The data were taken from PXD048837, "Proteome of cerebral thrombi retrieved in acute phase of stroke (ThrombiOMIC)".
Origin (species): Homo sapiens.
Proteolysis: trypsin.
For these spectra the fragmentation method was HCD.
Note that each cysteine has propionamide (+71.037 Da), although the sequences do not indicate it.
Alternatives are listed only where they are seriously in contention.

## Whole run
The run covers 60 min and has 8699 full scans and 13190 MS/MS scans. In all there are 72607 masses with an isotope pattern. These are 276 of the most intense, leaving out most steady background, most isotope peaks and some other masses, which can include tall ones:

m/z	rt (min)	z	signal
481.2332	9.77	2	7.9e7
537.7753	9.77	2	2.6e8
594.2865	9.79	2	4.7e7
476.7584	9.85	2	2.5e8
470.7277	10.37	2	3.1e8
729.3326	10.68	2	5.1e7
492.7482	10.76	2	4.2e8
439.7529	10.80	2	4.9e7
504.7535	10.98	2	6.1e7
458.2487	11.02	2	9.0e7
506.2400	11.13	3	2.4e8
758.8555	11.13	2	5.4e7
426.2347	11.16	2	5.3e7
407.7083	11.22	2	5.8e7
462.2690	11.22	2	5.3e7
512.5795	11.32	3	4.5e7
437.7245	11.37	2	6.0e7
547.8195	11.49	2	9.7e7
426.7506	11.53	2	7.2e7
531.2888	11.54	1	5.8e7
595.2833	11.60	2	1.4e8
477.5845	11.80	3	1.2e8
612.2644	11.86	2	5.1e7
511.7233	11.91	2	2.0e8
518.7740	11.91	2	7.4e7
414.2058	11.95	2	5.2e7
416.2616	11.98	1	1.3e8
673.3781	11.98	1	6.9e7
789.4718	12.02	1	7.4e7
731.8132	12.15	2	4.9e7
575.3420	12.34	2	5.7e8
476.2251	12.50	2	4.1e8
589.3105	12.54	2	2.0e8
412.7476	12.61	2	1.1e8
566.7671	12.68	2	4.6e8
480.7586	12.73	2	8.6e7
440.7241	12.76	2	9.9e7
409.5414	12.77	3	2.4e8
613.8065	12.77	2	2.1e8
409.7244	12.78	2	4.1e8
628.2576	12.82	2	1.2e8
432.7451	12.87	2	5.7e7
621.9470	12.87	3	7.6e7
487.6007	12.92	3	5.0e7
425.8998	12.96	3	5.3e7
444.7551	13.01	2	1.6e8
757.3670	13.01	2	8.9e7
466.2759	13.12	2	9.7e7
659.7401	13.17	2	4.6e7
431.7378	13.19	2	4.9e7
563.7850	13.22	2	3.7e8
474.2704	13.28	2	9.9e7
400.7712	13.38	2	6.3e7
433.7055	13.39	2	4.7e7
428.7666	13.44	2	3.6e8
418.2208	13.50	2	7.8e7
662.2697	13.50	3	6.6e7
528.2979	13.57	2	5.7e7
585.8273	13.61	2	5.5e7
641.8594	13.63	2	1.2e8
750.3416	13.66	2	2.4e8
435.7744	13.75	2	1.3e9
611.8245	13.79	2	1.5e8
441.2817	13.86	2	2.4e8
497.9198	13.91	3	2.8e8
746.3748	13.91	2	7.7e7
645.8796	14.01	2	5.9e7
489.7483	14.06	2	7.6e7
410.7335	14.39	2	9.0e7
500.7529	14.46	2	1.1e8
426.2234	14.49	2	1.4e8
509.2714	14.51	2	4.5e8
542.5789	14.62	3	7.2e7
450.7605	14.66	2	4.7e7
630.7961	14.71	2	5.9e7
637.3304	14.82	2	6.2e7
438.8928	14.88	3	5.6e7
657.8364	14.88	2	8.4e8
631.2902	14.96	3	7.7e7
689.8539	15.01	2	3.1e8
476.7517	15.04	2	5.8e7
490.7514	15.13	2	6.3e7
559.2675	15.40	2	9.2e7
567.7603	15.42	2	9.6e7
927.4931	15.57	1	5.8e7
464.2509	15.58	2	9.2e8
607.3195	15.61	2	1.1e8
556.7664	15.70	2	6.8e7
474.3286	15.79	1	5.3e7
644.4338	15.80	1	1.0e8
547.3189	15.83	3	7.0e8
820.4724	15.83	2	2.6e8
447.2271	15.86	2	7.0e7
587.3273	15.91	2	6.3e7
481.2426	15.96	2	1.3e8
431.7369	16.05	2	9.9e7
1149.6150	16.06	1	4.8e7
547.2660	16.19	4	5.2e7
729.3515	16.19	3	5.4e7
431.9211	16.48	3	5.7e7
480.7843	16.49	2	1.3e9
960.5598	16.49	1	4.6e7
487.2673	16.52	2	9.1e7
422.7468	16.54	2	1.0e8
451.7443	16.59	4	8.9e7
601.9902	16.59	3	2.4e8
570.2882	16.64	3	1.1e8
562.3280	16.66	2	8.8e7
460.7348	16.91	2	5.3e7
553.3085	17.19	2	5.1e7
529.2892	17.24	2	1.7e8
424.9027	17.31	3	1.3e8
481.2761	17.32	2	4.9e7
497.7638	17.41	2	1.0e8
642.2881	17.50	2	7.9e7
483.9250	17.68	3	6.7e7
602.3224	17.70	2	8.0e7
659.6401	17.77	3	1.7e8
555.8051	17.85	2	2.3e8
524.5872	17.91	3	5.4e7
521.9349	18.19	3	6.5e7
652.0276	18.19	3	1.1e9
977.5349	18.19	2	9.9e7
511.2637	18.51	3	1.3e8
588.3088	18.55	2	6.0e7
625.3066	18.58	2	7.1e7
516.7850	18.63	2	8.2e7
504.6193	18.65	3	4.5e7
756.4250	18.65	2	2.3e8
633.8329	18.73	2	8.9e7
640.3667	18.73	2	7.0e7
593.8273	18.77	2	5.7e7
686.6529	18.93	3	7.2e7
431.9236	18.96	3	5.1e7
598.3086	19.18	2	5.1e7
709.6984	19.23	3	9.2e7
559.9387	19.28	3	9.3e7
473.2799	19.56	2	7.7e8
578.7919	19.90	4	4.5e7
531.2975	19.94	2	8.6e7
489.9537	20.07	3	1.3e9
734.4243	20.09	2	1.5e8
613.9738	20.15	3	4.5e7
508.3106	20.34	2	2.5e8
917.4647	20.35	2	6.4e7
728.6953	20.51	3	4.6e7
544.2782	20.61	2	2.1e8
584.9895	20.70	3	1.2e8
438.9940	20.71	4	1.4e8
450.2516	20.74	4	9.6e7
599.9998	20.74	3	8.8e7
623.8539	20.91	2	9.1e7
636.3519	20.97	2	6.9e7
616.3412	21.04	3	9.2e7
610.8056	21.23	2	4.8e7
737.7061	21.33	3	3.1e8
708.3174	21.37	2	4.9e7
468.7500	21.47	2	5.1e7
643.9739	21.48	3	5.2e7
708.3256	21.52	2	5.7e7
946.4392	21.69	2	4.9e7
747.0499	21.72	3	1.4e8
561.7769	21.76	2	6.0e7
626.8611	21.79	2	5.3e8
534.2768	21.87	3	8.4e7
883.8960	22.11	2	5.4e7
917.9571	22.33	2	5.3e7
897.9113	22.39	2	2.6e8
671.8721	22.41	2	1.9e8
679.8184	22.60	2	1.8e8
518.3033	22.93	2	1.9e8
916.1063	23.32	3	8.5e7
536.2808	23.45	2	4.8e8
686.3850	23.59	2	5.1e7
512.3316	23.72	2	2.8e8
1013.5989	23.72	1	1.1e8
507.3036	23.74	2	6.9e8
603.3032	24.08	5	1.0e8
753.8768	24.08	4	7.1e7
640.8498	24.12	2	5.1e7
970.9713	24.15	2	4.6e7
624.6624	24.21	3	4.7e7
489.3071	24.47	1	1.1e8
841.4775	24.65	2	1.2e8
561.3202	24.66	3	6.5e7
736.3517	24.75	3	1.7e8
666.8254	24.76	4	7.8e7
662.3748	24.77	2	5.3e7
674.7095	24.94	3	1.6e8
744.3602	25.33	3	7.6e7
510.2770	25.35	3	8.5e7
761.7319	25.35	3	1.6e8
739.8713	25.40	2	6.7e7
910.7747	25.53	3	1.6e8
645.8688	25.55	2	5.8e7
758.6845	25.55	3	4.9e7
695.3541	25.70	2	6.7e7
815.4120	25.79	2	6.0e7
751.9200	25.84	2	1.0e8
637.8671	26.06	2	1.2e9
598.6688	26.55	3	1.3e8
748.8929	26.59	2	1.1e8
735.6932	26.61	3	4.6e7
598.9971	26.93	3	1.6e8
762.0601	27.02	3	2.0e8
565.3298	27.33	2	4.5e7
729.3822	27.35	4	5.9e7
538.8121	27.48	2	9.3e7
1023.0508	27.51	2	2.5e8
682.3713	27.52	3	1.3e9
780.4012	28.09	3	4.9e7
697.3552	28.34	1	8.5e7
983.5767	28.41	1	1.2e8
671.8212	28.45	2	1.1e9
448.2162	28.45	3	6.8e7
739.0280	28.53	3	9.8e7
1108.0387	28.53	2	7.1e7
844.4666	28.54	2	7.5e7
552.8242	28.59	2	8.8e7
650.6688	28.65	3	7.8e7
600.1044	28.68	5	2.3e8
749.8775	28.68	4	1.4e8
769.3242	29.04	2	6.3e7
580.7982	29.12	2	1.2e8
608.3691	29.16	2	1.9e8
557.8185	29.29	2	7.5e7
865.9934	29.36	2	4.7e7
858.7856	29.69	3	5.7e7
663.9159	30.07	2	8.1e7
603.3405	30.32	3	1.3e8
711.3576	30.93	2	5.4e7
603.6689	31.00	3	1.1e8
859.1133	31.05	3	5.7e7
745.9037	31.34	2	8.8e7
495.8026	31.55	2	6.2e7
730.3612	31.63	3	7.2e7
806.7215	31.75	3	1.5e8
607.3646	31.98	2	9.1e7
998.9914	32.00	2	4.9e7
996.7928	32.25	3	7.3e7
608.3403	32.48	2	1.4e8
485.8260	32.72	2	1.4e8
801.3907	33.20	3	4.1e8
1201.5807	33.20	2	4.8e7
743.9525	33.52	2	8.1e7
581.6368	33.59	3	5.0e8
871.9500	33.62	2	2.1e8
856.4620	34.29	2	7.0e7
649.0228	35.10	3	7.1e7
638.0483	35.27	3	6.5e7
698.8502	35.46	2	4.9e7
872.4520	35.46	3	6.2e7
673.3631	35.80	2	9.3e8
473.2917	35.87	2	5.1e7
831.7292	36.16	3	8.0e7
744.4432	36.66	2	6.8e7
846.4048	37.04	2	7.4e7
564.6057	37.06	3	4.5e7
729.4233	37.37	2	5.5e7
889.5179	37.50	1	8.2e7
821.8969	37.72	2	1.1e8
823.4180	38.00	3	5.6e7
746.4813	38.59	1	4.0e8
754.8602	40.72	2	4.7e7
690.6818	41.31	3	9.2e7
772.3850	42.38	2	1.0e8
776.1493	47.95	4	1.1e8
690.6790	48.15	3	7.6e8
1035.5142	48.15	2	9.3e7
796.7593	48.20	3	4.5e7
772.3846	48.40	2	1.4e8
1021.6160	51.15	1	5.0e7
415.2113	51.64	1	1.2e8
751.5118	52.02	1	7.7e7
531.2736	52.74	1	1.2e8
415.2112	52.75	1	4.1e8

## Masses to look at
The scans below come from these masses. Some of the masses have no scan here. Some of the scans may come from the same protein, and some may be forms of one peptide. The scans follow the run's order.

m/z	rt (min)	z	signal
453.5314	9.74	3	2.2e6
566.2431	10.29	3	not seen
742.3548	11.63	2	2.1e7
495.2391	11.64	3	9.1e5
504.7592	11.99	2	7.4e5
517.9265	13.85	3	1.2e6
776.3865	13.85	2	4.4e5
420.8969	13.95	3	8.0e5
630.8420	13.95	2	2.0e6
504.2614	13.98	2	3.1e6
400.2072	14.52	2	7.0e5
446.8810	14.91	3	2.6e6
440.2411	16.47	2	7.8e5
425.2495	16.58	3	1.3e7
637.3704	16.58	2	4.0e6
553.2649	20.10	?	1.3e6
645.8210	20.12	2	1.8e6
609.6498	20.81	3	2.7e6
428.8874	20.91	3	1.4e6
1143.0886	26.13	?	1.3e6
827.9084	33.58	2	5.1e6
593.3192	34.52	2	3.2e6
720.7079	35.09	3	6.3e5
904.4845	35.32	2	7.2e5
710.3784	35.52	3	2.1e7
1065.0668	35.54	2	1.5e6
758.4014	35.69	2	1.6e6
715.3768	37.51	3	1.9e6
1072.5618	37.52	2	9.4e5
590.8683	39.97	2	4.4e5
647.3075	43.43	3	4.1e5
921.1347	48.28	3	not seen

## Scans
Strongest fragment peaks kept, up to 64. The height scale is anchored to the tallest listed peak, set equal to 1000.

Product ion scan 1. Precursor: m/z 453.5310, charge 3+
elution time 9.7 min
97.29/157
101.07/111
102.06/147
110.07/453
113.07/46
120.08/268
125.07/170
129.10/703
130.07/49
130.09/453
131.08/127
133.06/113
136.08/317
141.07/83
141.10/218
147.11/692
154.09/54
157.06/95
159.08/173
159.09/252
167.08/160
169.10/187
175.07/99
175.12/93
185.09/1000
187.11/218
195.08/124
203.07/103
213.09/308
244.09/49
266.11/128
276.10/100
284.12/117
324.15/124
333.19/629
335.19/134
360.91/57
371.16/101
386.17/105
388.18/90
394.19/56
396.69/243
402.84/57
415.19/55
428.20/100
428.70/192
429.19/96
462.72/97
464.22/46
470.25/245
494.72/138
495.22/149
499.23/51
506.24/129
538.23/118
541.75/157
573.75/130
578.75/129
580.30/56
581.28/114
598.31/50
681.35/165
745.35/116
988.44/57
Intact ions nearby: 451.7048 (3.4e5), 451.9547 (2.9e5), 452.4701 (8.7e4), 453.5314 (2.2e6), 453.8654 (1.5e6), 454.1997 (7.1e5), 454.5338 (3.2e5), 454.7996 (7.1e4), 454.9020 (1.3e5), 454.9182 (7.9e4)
Potential peptides: {"DPASDQM[Oxidation]QHWK": "firm"}
Protein: Catalase (CAT, P04040)
Explained peaks:
- a2, 185.09
- y1-H2O, 129.10
- y1, 147.11
- y2, 333.19
- immonium H, 110.07
- y1-NH3, 130.09
- b2, 213.09
- immonium W, 159.09
- y3, 470.25
- PA-CO internal, 141.10
- y6-NH3²⁺, 428.70
- PA internal, 169.10
- AS internal, 159.08
- y5-CH4SO, 681.35
- y9-CH4SO²⁺, 541.75
- y7²⁺+i, 495.22
- y7²⁺, 494.72
- y9²⁺, 573.75
- y8-CH4SO²⁺, 506.24
- b3-H2O, 266.11
- AS-CO internal, 131.08
- HW internal, 324.15
- b2-H2O, 195.08
- y8²⁺, 538.23
- b3, 284.12
- y5, 745.35
- y4-NH3, 581.28
- immonium Q, 101.07
- SD internal, 203.07
- b4, 371.16
- QM[Oxidation] internal, 276.10
- SD-CO internal, 175.07
- y7-CH4SO²⁺, 462.72
- AS-H2O internal, 141.07
- y7, 988.44
- y4-H2O, 580.30
- y10³⁺, 415.19
- y4, 598.31
- DQ internal, 244.09

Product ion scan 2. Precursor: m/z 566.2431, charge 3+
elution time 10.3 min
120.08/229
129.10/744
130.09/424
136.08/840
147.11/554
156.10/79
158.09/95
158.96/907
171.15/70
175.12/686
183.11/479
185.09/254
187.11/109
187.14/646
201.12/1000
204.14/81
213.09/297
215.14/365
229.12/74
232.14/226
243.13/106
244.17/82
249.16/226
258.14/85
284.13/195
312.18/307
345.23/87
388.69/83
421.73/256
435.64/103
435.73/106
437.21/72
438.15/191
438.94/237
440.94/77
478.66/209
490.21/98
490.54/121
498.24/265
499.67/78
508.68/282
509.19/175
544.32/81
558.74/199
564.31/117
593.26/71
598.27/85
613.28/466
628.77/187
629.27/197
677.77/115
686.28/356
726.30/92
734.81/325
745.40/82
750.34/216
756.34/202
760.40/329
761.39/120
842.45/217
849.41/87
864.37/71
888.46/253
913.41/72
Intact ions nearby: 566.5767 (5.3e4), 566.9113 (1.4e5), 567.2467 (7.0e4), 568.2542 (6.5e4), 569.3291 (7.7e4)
Potential peptides: {"EVPDACFNHN[Deamidated]GEHR": "firm"}
Protein: Thrombospondin-1 (THBS1, P07996)
Explained peaks:
- a2, 201.12
- y1, 175.12
- y5, 613.28
- b6, 686.28
- y12²⁺, 734.81
- y2, 312.18
- y4, 498.24
- immonium F, 120.08
- y6, 750.34
- b11²⁺+i, 629.27
- PDA internal, 284.13
- b11²⁺, 628.77
- y12³⁺+i, 490.54
- y11-NH3²⁺, 677.77
- y12³⁺, 490.21
- y1-NH3, 158.09
- y12-NH3²⁺, 726.30
- b2, 229.12
- y7, 864.37
- y9²⁺, 593.26

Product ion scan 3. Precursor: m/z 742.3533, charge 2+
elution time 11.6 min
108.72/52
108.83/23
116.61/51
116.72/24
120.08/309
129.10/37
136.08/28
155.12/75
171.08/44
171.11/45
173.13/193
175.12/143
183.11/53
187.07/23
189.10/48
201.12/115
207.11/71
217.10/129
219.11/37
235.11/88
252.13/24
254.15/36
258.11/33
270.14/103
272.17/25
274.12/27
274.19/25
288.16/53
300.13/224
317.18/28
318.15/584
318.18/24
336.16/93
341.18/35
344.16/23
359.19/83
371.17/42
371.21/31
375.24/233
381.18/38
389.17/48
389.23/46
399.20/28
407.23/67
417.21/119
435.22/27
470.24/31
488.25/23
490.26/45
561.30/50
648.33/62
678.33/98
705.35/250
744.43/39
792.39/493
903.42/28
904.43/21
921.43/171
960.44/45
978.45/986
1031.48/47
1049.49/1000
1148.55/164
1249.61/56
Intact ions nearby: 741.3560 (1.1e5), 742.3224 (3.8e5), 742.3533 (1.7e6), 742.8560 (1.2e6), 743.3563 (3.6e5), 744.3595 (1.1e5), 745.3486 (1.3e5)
Potential peptides: {"FSTVAGESGSADTVR": "firm"}
Protein: Catalase (CAT, P04040)
Explained peaks:
- y11, 1049.49
- y10, 978.45
- b3-H2O, 318.15
- y8, 792.39
- immonium F, 120.08
- y7, 705.35
- y3, 375.24
- TV-CO internal, 173.13
- y9, 921.43
- y12, 1148.55
- y1, 175.12
- b2-H2O, 217.10
- b4-H2O, 417.21
- TV internal, 201.12
- STV-H2O internal, 270.14
- b3, 336.16
- b2, 235.11
- STVA internal, 359.19
- a2, 207.11
- a4, 407.23
- y6, 648.33
- y13, 1249.61
- TV-H2O internal, 183.11
- STV internal, 288.16
- y5, 561.30
- y11-H2O, 1031.48
- y10-H2O, 960.44
- VA internal, 171.11
- y4, 490.26
- AGE internal, 258.11
- y9-H2O, 903.42
- b4, 435.22
- y2, 274.19
- b5-H2O, 488.25
- GE internal, 187.07

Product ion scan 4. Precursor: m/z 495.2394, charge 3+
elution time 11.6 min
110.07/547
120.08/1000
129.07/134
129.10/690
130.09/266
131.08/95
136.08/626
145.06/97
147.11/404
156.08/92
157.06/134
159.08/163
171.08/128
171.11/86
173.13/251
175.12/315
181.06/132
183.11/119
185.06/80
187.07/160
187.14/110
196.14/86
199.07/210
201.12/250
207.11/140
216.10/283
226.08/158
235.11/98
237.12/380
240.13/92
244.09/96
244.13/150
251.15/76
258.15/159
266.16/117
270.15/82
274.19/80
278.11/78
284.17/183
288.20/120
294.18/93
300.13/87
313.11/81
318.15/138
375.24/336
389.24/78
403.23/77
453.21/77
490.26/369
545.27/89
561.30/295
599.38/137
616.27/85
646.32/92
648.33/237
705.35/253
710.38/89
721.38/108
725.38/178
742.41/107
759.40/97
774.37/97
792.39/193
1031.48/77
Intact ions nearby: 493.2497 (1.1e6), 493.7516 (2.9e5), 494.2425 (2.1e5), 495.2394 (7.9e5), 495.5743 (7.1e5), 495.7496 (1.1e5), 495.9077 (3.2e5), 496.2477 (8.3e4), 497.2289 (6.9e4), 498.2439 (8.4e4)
The same neutral mass as scan 3, at another charge and at about the same time. Recurring here: that scan's y1, y2, y3, y4, y5, y6, y7 and y8.
Potential peptides: {"FSTVAGESGSADTVR": "firm"}
Protein: Catalase (CAT, P04040)
Explained peaks:
- immonium F, 120.08
- y4-NH3²⁺, 237.12
- y4, 490.26
- y3, 375.24
- y1, 175.12
- y5, 561.30
- GSA internal, 216.10
- y7, 705.35
- y6, 648.33
- y8, 792.39
- a2, 207.11
- b3-H2O, 318.15
- b2, 235.11
- y8-H2O, 774.37
- b6-H2O, 545.27
- y2, 274.19
- y11-H2O, 1031.48

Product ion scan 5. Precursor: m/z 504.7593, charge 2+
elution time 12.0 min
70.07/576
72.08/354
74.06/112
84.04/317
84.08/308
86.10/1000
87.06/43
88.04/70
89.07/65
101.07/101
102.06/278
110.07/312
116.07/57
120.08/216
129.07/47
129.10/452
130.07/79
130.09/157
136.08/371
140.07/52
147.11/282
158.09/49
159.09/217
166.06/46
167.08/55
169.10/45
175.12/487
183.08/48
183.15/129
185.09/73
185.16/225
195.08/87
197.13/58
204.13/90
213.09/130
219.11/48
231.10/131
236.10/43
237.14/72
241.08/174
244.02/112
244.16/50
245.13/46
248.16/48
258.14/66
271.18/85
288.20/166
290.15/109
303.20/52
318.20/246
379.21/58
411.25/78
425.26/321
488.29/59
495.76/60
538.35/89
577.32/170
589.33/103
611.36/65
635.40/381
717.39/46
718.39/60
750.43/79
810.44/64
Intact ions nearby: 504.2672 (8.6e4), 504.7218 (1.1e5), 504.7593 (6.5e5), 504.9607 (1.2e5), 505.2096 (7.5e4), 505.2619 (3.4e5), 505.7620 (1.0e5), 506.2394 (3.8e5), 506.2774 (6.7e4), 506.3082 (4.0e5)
Potential peptides: {"EEDPIHLR": "firm"}
Protein: Low affinity immunoglobulin gamma Fc region receptor III-B (FCGR3B, O75015) (or a close relative)
Explained peaks:
- immonium L/I, 86.10
- immonium P, 70.07
- y1, 175.12
- y5, 635.40
- y3, 425.26
- immonium E-H2O, 84.04
- immonium H, 110.07
- a1, 102.06
- y5²⁺, 318.20
- b2-H2O, 241.08
- y2, 288.20
- a2, 231.10
- DP internal, 213.09
- y4, 538.35
- y2-NH3, 271.18
- y6, 750.43
- DP-CO internal, 185.09
- immonium D, 88.04
- y1-NH3, 158.09

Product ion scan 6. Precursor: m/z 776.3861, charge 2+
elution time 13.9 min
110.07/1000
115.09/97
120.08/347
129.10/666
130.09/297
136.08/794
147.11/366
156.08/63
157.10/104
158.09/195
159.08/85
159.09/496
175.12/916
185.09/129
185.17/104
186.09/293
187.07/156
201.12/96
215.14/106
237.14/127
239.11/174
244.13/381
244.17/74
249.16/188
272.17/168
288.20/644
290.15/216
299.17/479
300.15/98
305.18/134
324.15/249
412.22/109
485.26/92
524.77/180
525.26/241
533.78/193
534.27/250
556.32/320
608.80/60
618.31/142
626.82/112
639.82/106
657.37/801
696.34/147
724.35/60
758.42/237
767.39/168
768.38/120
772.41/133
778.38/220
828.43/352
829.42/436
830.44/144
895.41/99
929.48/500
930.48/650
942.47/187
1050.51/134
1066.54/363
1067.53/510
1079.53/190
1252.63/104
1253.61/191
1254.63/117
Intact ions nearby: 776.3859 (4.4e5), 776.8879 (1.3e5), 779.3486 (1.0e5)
Potential peptides: {"NALWHTGN[Deamidated]TPGQVR": "good"}
Protein: Thrombospondin-1 (THBS1, P07996) (or a close relative)
Explained peaks:
- immonium H, 110.07
- y1, 175.12
- y6, 657.37
- y9, 930.48
- y10, 1067.53
- immonium W, 159.09
- b3, 299.17
- y8, 829.42
- y5, 556.32
- b2, 186.09
- y10²⁺, 534.27
- WH internal, 324.15
- y10-H2O²⁺, 525.26
- a2, 158.09
- y11, 1253.61
- precursor-H2O²⁺, 767.39
- y11-H2O²⁺, 618.31
- y10-NH3, 1050.51
- y7, 772.41
- b8, 895.41
- b4, 485.26
- TG internal, 159.08

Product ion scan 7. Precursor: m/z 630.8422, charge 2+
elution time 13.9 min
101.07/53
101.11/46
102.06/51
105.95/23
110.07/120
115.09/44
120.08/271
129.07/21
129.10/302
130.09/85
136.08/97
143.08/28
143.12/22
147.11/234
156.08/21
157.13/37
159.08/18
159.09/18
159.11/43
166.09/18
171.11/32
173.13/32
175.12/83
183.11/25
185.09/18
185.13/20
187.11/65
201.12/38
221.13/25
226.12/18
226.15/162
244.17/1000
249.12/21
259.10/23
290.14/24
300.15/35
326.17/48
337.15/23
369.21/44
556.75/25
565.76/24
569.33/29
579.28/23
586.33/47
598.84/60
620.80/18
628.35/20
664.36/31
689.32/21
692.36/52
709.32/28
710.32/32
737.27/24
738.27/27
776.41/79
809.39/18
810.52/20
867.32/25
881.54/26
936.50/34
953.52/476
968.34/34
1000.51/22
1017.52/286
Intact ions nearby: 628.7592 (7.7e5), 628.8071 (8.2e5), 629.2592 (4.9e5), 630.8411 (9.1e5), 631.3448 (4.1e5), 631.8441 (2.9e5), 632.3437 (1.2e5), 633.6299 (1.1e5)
Potential peptides: {"RFQM[Oxidation]IPLDPK": "good"}
Protein: Thrombospondin-1 (THBS1, P07996)
Explained peaks:
- y2, 244.17
- b8-CH4SO, 953.52
- y1-H2O, 129.10
- b8, 1017.52
- immonium F, 120.08
- y1, 147.11
- y2-H2O, 226.15
- y1-NH3, 130.09
- precursor-CH4SO²⁺, 598.84
- immonium Q, 101.07
- b5, 692.36
- PLD internal, 326.17
- immonium K, 101.11
- a5, 664.36
- y5, 569.33
- b4, 579.28
- b5-CH4SO, 628.35

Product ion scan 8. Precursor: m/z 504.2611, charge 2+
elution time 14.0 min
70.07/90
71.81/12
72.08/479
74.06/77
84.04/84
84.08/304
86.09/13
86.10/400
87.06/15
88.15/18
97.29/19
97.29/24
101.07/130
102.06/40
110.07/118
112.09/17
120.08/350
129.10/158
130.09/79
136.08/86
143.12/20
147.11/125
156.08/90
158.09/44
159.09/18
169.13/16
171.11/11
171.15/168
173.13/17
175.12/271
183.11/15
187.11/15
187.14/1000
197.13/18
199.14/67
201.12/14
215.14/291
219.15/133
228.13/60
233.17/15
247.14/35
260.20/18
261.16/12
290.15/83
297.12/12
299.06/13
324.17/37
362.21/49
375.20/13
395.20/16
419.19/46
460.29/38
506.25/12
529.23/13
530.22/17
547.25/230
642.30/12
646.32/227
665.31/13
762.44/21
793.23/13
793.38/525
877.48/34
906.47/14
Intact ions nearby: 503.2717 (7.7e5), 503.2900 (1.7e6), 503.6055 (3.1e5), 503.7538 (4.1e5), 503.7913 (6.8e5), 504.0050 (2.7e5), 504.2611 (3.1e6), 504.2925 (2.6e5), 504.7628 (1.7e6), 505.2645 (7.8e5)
Potential peptides: {"TLFVQEDR": "firm"}
Protein: Thrombospondin-1 (THBS1, P07996)
Explained peaks:
- a2, 187.14
- y6, 793.38
- immonium V, 72.08
- immonium L/I, 86.10
- immonium F, 120.08
- b2, 215.14
- y1, 175.12
- y4, 547.25
- y5, 646.32
- FV-CO internal, 219.15
- immonium Q, 101.07
- immonium E-H2O, 84.04
- y2, 290.15
- a1, 74.06
- VQ internal, 228.13
- b3, 362.21
- y3, 419.19
- y1-NH3, 158.09
- immonium E, 102.06
- FV internal, 247.14
- b2-H2O, 197.13
- immonium R-NH3, 112.09
- y4-NH3, 530.22
- LF-CO internal, 233.17
- y7, 906.47
- y4-H2O, 529.23
- FVQ internal, 375.20
- LF internal, 261.16

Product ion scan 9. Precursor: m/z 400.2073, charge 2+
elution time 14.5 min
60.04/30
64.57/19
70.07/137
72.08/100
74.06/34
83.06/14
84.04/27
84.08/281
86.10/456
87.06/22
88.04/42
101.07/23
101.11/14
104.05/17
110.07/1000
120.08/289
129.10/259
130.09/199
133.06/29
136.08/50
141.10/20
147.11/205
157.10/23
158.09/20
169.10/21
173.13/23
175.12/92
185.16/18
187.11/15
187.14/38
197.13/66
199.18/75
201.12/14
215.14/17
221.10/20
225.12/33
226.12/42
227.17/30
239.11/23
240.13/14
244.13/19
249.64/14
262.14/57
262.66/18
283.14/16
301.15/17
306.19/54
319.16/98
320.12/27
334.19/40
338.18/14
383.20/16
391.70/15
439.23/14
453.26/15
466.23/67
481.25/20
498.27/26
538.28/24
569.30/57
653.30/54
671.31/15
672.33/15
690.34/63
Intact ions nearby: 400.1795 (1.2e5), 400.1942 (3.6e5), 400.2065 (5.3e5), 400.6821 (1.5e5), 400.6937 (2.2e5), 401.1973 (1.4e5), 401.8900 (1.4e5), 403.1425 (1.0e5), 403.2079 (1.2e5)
Potential peptides: unassigned

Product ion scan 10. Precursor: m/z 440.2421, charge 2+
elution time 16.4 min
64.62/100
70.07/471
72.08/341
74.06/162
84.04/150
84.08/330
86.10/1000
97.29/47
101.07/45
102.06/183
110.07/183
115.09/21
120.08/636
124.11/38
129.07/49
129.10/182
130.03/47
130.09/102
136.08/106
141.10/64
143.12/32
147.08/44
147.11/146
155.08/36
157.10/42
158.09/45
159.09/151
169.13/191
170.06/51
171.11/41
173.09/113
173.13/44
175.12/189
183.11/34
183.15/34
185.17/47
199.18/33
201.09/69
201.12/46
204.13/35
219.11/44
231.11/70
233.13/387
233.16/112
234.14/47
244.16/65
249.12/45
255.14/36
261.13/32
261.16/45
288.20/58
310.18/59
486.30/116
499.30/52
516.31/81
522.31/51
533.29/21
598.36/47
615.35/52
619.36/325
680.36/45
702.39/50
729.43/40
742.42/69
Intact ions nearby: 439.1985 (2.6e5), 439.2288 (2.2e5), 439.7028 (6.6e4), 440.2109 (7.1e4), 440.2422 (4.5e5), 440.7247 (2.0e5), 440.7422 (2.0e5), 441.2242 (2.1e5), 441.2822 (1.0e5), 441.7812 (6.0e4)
Potential peptides: none found

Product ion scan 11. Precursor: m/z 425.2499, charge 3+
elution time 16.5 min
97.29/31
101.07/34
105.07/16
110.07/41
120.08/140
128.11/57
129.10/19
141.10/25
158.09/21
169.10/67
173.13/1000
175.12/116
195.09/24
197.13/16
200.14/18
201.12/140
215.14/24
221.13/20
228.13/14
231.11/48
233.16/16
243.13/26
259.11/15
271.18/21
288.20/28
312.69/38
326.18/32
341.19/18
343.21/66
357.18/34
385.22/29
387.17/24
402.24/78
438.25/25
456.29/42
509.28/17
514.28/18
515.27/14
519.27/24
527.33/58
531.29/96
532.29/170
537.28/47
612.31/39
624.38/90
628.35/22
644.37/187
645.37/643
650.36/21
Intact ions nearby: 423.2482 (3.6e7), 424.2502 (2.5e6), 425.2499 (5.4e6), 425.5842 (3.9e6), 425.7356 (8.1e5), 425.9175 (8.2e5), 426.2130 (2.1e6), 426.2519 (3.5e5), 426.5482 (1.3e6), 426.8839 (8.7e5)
Potential peptides: {"GHGLTALPALPAR": "firm"}
Protein: Platelet glycoprotein IX (GP9, P14770)
Explained peaks:
- y1, 175.12
- y6, 624.38
- y3, 343.21
- y5, 527.33
- b6, 537.28
- y4, 456.29
- immonium H, 110.07
- y6²⁺, 312.69
- y3-NH3, 326.18
- b6-H2O, 519.27
- b2, 195.09
- b7, 650.36
- y1-NH3, 158.09
- a6, 509.28

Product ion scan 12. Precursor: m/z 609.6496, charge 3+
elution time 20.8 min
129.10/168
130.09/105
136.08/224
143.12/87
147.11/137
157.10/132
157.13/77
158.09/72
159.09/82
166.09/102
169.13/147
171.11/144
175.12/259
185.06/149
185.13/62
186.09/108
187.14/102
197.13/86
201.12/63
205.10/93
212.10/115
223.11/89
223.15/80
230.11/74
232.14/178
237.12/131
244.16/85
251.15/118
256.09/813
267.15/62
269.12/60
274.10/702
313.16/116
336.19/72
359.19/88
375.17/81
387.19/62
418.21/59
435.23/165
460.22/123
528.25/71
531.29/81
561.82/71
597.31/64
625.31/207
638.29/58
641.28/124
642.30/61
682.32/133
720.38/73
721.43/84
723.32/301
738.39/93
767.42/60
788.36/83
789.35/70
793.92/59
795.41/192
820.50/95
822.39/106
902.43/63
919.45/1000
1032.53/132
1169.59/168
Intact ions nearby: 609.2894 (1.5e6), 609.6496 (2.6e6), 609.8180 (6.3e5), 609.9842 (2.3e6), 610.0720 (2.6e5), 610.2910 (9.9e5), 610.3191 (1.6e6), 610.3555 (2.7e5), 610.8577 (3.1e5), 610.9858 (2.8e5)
Potential peptides: {"LGPNYLHIPVNCPYR": "firm"}
Protein: Catalase (CAT, P04040)
Explained peaks:
- y7, 919.45
- y5, 723.32
- y1, 175.12
- immonium Y, 136.08
- PNYLH internal, 625.31
- b7, 795.41
- y9, 1169.59
- y3, 435.23
- b2, 171.11
- y8, 1032.53
- y7²⁺, 460.22
- y6, 822.39
- PNYLHI internal, 738.39
- a2, 143.12
- PNY internal, 375.17
- y1-NH3, 158.09
- b5-NH3, 528.25
- y7-NH3, 902.43
- a7, 767.42
- GPN internal, 269.12
- y3-NH3, 418.21

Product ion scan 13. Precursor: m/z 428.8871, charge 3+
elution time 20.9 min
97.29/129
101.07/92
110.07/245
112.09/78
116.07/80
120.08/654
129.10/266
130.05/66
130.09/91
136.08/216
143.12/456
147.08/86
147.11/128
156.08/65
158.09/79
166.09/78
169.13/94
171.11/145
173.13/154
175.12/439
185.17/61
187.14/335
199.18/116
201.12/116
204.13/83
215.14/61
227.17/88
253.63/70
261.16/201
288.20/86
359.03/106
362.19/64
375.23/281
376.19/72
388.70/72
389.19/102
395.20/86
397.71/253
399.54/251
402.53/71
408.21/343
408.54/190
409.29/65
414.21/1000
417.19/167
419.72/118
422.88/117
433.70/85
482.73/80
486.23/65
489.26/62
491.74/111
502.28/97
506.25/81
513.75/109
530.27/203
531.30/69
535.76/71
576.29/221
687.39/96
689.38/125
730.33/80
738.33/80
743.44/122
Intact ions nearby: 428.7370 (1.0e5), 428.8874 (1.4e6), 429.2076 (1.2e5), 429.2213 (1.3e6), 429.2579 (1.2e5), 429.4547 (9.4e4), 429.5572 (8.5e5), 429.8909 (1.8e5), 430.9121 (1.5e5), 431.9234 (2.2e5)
Potential peptides: {"TIVTTLQDSIR plus a calcium ion in place of two protons (+37.947 Da), site not determined": "tentative"}
Protein: Thrombospondin-1 (THBS1, P07996), if the peptide is right
Explained peaks:
- y1, 175.12
- a2, 187.14
- y3, 375.23
- precursor-H2O³⁺, 422.88
- immonium Q, 101.07
- y2, 288.20
- y10³⁺, 395.20
- y1-NH3, 158.09
- immonium R-NH3, 112.09
- y9²⁺, 535.76
- y8²⁺, 486.23
- b2, 215.14

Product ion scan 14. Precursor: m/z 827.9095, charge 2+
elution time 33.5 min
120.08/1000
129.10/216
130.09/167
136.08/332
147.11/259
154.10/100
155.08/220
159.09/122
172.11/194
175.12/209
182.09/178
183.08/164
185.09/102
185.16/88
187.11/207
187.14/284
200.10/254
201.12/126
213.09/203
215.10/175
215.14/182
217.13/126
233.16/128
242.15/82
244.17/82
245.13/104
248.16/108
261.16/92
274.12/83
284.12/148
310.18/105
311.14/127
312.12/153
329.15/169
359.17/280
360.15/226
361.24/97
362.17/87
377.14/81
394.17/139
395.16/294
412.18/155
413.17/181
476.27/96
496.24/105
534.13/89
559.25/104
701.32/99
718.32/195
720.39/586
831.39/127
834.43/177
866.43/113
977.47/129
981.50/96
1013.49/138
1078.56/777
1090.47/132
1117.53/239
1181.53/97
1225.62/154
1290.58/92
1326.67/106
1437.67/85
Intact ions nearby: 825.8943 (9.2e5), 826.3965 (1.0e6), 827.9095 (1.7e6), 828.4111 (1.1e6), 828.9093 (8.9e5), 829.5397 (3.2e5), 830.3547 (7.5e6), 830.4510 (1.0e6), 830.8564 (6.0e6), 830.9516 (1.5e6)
Potential peptides: {"QAETFPFNPFDLTK": "firm"}
Protein: Catalase (CAT, P04040)
Explained peaks:
- immonium F, 120.08
- y9, 1078.56
- y6, 720.39
- LT-CO internal, 187.14
- PFN internal, 359.17
- y1, 147.11
- b2, 200.10
- PFD internal, 360.15
- y1-H2O, 129.10
- PFNPFD internal, 718.32
- a2, 172.11
- LT internal, 215.14
- b4-NH3, 413.17
- b2-H2O, 182.09
- y7, 834.43
- b3, 329.15
- y1-NH3, 130.09
- b2-NH3, 183.08
- b4-H2O, 412.18
- y10, 1225.62
- b3-NH3, 312.12
- b3-H2O, 311.14
- FP-CO internal, 217.13
- y2, 248.16
- y11, 1326.67
- b5-H2O, 559.25
- FP internal, 245.13
- y3, 361.24
- y8, 981.50
- y4, 476.27

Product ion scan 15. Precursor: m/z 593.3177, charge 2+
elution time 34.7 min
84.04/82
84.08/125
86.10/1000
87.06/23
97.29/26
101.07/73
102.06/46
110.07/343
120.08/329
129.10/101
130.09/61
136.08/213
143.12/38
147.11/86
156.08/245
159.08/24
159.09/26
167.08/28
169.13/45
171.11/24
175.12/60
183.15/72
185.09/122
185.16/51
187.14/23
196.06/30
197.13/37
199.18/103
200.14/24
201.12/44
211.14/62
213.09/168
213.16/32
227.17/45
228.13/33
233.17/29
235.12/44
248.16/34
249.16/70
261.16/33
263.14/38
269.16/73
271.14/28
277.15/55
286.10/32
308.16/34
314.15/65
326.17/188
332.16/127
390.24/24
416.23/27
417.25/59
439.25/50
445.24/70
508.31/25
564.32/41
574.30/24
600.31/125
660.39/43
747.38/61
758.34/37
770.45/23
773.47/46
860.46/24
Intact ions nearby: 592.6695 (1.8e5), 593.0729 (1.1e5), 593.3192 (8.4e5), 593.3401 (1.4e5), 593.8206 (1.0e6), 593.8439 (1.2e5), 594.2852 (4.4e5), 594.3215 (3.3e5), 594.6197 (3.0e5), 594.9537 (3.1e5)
Potential peptides: {"DPILFPSFIH": "firm"}
Protein: Catalase (CAT, P04040)
Explained peaks:
- immonium L/I, 86.10
- immonium H, 110.07
- immonium F, 120.08
- y1, 156.08
- b3, 326.17
- b2, 213.09
- FPS internal, 332.16
- y5, 600.31
- a2, 185.09
- IL-CO internal, 199.18
- y2, 269.16
- PI-CO internal, 183.15
- LFPS internal, 445.24
- FPS-H2O internal, 314.15
- PI internal, 211.14
- y6, 747.38
- b4, 439.25
- IL internal, 227.17
- b3-H2O, 308.16
- LF internal, 261.16
- LF-CO internal, 233.17
- y3, 416.23
- y7, 860.46

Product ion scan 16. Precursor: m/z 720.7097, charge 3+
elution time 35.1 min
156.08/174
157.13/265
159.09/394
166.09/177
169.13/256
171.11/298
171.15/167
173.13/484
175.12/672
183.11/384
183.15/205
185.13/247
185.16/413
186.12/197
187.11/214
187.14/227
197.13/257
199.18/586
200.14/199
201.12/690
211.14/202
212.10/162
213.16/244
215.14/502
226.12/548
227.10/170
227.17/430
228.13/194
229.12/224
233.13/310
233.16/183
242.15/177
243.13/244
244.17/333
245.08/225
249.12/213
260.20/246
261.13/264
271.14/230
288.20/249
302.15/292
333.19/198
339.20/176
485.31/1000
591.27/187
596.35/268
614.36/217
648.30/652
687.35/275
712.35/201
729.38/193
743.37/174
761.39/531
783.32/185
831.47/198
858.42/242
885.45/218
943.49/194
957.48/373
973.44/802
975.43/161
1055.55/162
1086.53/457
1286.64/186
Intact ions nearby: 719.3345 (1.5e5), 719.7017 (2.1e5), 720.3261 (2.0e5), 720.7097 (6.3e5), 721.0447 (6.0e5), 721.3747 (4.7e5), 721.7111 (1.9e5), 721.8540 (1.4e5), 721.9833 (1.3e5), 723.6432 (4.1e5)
Potential peptides: {"M[Oxidation]ITSAAGIISLLDEDEPQLK": "firm"}
Protein: 26S proteasome non-ATPase regulatory subunit 1 (PSMD1, Q99460)
Explained peaks:
- y4, 485.31
- y8, 973.44
- b7, 648.30
- b8, 761.39
- y9, 1086.53
- a2, 233.13
- y5-H2O, 596.35
- b2, 261.13
- b2-CH4SO, 197.13
- y2, 260.20
- y7, 858.42
- y5, 614.36
- y6-NH3, 712.35
- b10-H2O, 943.49
- y6, 729.38
- b6, 591.27
- y11, 1286.64
- AGI internal, 242.15
- PQL internal, 339.20
- b8-H2O, 743.37

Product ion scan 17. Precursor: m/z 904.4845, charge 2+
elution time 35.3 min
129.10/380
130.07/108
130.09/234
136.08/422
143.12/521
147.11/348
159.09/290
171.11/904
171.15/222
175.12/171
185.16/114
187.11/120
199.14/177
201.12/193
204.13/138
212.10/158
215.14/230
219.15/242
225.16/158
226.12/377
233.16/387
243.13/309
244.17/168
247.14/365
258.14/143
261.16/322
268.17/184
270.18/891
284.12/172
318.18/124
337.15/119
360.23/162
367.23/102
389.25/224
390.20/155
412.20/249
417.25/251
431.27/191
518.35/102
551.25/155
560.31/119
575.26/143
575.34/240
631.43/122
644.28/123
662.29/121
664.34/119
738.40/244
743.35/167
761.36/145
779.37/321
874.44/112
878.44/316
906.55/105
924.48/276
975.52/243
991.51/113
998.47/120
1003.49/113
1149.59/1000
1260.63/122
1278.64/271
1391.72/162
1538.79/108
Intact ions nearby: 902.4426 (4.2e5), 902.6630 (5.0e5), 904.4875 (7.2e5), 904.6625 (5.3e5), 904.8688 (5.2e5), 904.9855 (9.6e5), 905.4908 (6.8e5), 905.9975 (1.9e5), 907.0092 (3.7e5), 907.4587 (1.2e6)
Potential peptides: {"AVVFLEPQWYSVLEK": "firm"}
Protein: Low affinity immunoglobulin gamma Fc region receptor III-B (FCGR3B, O75015)
Explained peaks:
- y9, 1149.59
- b2, 171.11
- b3, 270.18
- a2, 143.12
- immonium Y, 136.08
- FL-CO internal, 233.16
- y1-H2O, 129.10
- PQ internal, 226.12
- VF internal, 247.14
- y1, 147.11
- FL internal, 261.16
- LE internal, 243.13
- immonium W, 159.09
- y7, 924.48
- y10, 1278.64
- b4, 417.25
- PQW internal, 412.20
- y6, 738.40
- VF-CO internal, 219.15
- y5, 575.34
- y1-NH3, 130.09
- LE-CO internal, 215.14
- VV-CO internal, 171.15
- VV internal, 199.14
- VFL internal, 360.23
- y11, 1391.72
- PQWYSV internal, 761.36
- PQWY internal, 575.26
- y2-H2O, 258.14
- y10-H2O, 1260.63
- PQWYS internal, 662.29
- SV internal, 187.11
- y12, 1538.79

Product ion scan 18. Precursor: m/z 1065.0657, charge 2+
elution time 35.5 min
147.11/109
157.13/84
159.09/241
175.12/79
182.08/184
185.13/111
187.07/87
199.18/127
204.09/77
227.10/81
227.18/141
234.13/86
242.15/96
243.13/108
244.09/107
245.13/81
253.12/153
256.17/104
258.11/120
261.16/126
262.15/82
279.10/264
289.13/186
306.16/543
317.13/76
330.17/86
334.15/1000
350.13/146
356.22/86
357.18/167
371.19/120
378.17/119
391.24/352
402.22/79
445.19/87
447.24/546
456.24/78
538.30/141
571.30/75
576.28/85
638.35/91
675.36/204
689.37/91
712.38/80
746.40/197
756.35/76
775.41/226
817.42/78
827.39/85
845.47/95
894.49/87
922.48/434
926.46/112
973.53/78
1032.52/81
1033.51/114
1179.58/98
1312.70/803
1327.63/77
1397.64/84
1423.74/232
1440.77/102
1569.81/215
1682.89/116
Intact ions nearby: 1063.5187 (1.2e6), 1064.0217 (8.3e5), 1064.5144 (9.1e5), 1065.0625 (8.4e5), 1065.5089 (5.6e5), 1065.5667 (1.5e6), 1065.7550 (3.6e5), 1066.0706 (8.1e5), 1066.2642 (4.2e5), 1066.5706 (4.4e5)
Potential peptides: {"WFLLEQPEIQVAHFPFK": "firm"}
Protein: Alpha-2-antiplasmin (SERPINF2, P08697)
Explained peaks:
- b2, 334.15
- y11, 1312.70
- b3, 447.24
- a2, 306.16
- y3, 391.24
- immonium W, 159.09
- y12-NH3, 1423.74
- y13, 1569.81
- y5, 675.36
- y6, 746.40
- LL internal, 227.18
- y4, 538.30
- LL-CO internal, 199.18
- FL internal, 261.16
- LEQ internal, 371.19
- EQ internal, 258.11
- y14, 1682.89
- y1, 147.11
- LE internal, 243.13
- y12, 1440.77
- IQ internal, 242.15
- y7, 845.47
- PEIQVA internal, 638.35
- b5, 689.37
- LLE internal, 356.22
- FP internal, 245.13
- PE internal, 227.10
- y12-NH3²⁺, 712.38
- y8, 973.53
- b6, 817.42

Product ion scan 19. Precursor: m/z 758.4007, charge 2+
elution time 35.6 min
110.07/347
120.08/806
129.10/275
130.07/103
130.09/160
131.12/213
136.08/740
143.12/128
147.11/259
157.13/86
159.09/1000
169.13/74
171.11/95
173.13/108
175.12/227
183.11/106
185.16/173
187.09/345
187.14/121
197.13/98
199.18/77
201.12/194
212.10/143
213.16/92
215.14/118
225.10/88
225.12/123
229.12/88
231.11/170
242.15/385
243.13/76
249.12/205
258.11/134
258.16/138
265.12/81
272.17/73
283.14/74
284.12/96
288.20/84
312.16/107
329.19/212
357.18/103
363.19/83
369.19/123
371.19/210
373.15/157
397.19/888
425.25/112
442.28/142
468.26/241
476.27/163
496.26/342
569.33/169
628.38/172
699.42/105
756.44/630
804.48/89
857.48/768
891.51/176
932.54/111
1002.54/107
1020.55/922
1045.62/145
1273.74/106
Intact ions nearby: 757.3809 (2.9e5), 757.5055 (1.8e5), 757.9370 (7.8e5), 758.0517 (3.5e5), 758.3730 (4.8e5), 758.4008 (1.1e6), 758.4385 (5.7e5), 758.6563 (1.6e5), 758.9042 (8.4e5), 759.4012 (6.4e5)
Potential peptides: {"[Gln->pyro-Glu]-QVWVYTGASVLGPR": "firm"}
Protein: Matrix metalloproteinase-9 (MMP9, P14780)
Explained peaks:
- immonium W, 159.09
- y10, 1020.55
- b3, 397.19
- y9, 857.48
- immonium Y, 136.08
- y8, 756.44
- b4, 496.26
- a4, 468.26
- y1, 175.12
- y3, 329.19
- VL-CO internal, 185.16
- y6, 628.38
- y4, 442.28
- LG-CO internal, 143.12
- a3, 369.19
- y4-NH3, 425.25
- y10-H2O, 1002.54
- a2, 183.11
- y7, 699.42
- LG internal, 171.11
- VL internal, 213.16
- YT internal, 265.12
- y2, 272.17

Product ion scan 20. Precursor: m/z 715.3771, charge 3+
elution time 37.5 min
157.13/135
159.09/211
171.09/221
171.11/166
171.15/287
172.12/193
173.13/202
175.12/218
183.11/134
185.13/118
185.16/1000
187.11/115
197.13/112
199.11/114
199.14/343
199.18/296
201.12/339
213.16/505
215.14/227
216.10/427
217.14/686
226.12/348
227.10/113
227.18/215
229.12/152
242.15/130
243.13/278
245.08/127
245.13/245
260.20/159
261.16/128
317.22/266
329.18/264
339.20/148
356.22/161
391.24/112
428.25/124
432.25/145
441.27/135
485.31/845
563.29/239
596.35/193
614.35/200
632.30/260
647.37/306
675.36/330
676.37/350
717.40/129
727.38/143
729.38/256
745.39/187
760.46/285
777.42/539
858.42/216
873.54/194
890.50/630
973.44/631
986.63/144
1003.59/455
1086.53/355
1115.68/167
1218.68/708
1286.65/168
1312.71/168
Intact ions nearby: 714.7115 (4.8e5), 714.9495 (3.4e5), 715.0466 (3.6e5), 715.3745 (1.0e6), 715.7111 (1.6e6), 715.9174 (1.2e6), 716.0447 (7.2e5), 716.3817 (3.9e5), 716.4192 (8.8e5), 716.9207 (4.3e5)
Against scan 16, this peptide measures about 16.00 Da lighter. Recurring here: scan 16's y2, y4, y5, y6, y7, y8, y9 and y11. Moved by the same mass: that scan's b2 to 245.13, b7 to 632.30, b8 to 745.39.
Potential peptides: {"MITSAAGIISLLDEDEPQLK": "firm"}
Protein: 26S proteasome non-ATPase regulatory subunit 1 (PSMD1, Q99460)
Explained peaks:
- y4, 485.31
- a2, 217.14
- y8, 973.44
- y9, 1086.53
- b7, 632.30
- y6, 729.38
- b2, 245.13
- y7, 858.42
- y5, 614.35
- b8, 745.39
- y11, 1286.65
- y2, 260.20
- PQL internal, 339.20
- b8-H2O, 727.38
- AGI internal, 242.15
- a8, 717.40

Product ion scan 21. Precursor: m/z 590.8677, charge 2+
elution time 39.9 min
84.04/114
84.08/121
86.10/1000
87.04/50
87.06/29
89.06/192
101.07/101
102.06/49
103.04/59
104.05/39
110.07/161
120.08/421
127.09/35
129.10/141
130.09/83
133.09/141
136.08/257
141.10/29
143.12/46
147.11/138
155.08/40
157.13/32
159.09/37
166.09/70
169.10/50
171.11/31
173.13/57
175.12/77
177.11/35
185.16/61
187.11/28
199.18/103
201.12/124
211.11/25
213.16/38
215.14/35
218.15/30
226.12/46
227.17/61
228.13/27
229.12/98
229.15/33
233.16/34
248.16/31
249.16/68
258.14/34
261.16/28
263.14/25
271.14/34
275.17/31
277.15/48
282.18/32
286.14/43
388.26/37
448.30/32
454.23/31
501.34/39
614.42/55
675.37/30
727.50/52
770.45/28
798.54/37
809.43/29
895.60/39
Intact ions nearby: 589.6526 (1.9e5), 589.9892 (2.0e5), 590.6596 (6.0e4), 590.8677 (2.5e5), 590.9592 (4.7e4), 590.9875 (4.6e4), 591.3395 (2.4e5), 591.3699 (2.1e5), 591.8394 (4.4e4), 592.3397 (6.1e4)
Potential peptides: {"[Formyl]-SLGPALLLLQK": "fair", "S[Formyl]LGPALLLLQK": "speculative"}
Protein: Matrix metalloproteinase-9 (MMP9, P14780)
Explained peaks, assuming the first:
- immonium L/I, 86.10
- y1-H2O, 129.10
- y1, 147.11
- a2, 201.12
- immonium K-NH3, 84.08
- immonium Q-NH3, 84.04
- immonium Q, 101.07
- b2, 229.12
- y1-NH3, 130.09
- y5, 614.42
- y6, 727.50
- GPA internal, 226.12
- b3, 286.14
- y8, 895.60
- y4, 501.34
- y3, 388.26
- y7, 798.54
- a3, 258.14
- y8²⁺, 448.30
- PAL internal, 282.18
- y2, 275.17
- b5, 454.23
- b2-H2O, 211.11

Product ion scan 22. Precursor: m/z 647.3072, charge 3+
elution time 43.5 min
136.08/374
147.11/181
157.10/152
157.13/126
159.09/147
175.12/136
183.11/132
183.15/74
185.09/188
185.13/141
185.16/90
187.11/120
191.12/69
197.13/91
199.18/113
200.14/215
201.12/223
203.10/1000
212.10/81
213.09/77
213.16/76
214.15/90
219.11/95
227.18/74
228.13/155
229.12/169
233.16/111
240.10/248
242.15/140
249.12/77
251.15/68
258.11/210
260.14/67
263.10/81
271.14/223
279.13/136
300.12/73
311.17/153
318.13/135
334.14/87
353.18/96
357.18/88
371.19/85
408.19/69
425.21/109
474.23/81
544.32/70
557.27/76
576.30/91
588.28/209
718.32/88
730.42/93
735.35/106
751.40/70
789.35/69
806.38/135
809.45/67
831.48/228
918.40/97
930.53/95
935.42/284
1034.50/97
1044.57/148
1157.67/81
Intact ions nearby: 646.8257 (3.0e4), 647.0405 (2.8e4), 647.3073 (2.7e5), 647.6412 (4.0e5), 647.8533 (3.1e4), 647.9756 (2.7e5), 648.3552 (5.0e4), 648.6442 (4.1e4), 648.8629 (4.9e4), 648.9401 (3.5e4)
Potential peptides: {"NPVNYFAEVEQIAFDPS": "tentative", "NPVNYFAEVEQLAFDPS": "tentative"}
Protein: Catalase (CAT, P04040)
Explained peaks, assuming the first:
- y2, 203.10
- immonium Y, 136.08
- b8, 935.42
- b5, 588.28
- y2-H2O, 185.09
- b3, 311.17
- b7, 806.38
- y3, 318.13
- b4, 425.21
- b6, 735.35
- b9, 1034.50
- b8-NH3, 918.40
- EQI-H2O internal, 353.18
- b6-NH3, 718.32
- VEQ internal, 357.18
- AFD internal, 334.14
- EQI internal, 371.19
- b2, 212.10
- PVNY internal, 474.23
- y3-H2O, 300.12
- b7-NH3, 789.35
- b4-NH3, 408.19

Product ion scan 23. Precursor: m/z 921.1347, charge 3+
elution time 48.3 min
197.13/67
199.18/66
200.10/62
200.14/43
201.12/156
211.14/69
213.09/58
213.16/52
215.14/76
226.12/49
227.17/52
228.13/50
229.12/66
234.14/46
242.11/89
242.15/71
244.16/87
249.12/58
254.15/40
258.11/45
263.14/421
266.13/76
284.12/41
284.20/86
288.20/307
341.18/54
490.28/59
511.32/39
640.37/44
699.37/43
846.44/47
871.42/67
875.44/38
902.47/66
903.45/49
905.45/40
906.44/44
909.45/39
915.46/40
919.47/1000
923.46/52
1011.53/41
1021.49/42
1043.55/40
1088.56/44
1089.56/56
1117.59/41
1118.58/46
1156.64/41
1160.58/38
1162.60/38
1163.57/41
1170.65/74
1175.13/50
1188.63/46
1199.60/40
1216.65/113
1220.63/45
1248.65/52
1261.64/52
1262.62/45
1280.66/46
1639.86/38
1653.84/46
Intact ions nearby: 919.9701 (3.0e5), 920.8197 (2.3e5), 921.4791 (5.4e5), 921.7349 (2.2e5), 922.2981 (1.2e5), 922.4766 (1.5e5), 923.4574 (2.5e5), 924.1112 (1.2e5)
Potential peptides: unknown

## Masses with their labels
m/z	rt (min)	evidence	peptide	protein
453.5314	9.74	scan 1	DPASDQM[Oxidation]QHWK	CAT
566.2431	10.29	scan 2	EVPDACFNHN[Deamidated]GEHR	THBS1
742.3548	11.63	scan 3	FSTVAGESGSADTVR	CAT
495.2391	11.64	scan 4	FSTVAGESGSADTVR	CAT
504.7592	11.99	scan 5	EEDPIHLR	FCGR3B (or a close relative)
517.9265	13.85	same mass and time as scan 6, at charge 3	NALWHTGN[Deamidated]TPGQVR	THBS1 (or a close relative)
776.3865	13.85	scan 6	NALWHTGN[Deamidated]TPGQVR	THBS1 (or a close relative)
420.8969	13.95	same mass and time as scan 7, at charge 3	RFQM[Oxidation]IPLDPK	THBS1
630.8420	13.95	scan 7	RFQM[Oxidation]IPLDPK	THBS1
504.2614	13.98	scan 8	TLFVQEDR	THBS1
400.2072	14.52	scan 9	not assigned	-
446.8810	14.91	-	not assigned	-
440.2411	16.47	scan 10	not assigned	-
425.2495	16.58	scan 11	GHGLTALPALPAR	GP9
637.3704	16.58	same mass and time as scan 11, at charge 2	GHGLTALPALPAR	GP9
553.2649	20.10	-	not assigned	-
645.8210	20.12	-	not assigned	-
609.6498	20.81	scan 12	LGPNYLHIPVNCPYR	CAT
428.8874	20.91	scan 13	TIVTTLQDSIR with a calcium ion in place of two protons (+37.947 Da) (unlocalised) (uncertain)	THBS1, if the peptide is right
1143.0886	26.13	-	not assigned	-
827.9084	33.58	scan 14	QAETFPFNPFDLTK	CAT
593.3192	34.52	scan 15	DPILFPSFIH	CAT
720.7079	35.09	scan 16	M[Oxidation]ITSAAGIISLLDEDEPQLK	PSMD1
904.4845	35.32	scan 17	AVVFLEPQWYSVLEK	FCGR3B
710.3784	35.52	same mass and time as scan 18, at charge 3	WFLLEQPEIQVAHFPFK	SERPINF2
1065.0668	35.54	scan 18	WFLLEQPEIQVAHFPFK	SERPINF2
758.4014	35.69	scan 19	[Gln->pyro-Glu]-QVWVYTGASVLGPR	MMP9
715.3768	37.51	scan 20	MITSAAGIISLLDEDEPQLK	PSMD1
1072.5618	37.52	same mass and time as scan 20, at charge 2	MITSAAGIISLLDEDEPQLK	PSMD1
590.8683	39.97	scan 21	[Formyl]-SLGPALLLLQK (site uncertain)	MMP9
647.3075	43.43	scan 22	NPVNYFAEVEQIAFDPS (I or L uncertain)	CAT
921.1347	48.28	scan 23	not assigned	-

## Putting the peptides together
- Scans 1, 3, 4, 12, 14, 15 and 22: 6 peptides of Catalase (CAT, P04040). These scans cover residues 6-16, 113-127, 157-166, 288-301, 321-337 and 366-380 of its 527 residues.
- Scans 2, 6, 7 and 8: 4 peptides of Thrombospondin-1 (THBS1, P07996). These scans cover residues 157-164, 594-607, 959-968 and 1078-1091 of its 1170 residues. 1 of the peptides could also come from a close relative. Scan 13 may belong here too.
- Scans 5 and 17: 2 peptides of Low affinity immunoglobulin gamma Fc region receptor III-B (FCGR3B, O75015). These scans cover residues 26-40 and 120-127 of its 233 residues. 1 of the peptides could also come from a close relative.
- Scans 19 and 21: 2 peptides of Matrix metalloproteinase-9 (MMP9, P14780). These scans cover residues 66-76 and 586-599 of its 707 residues.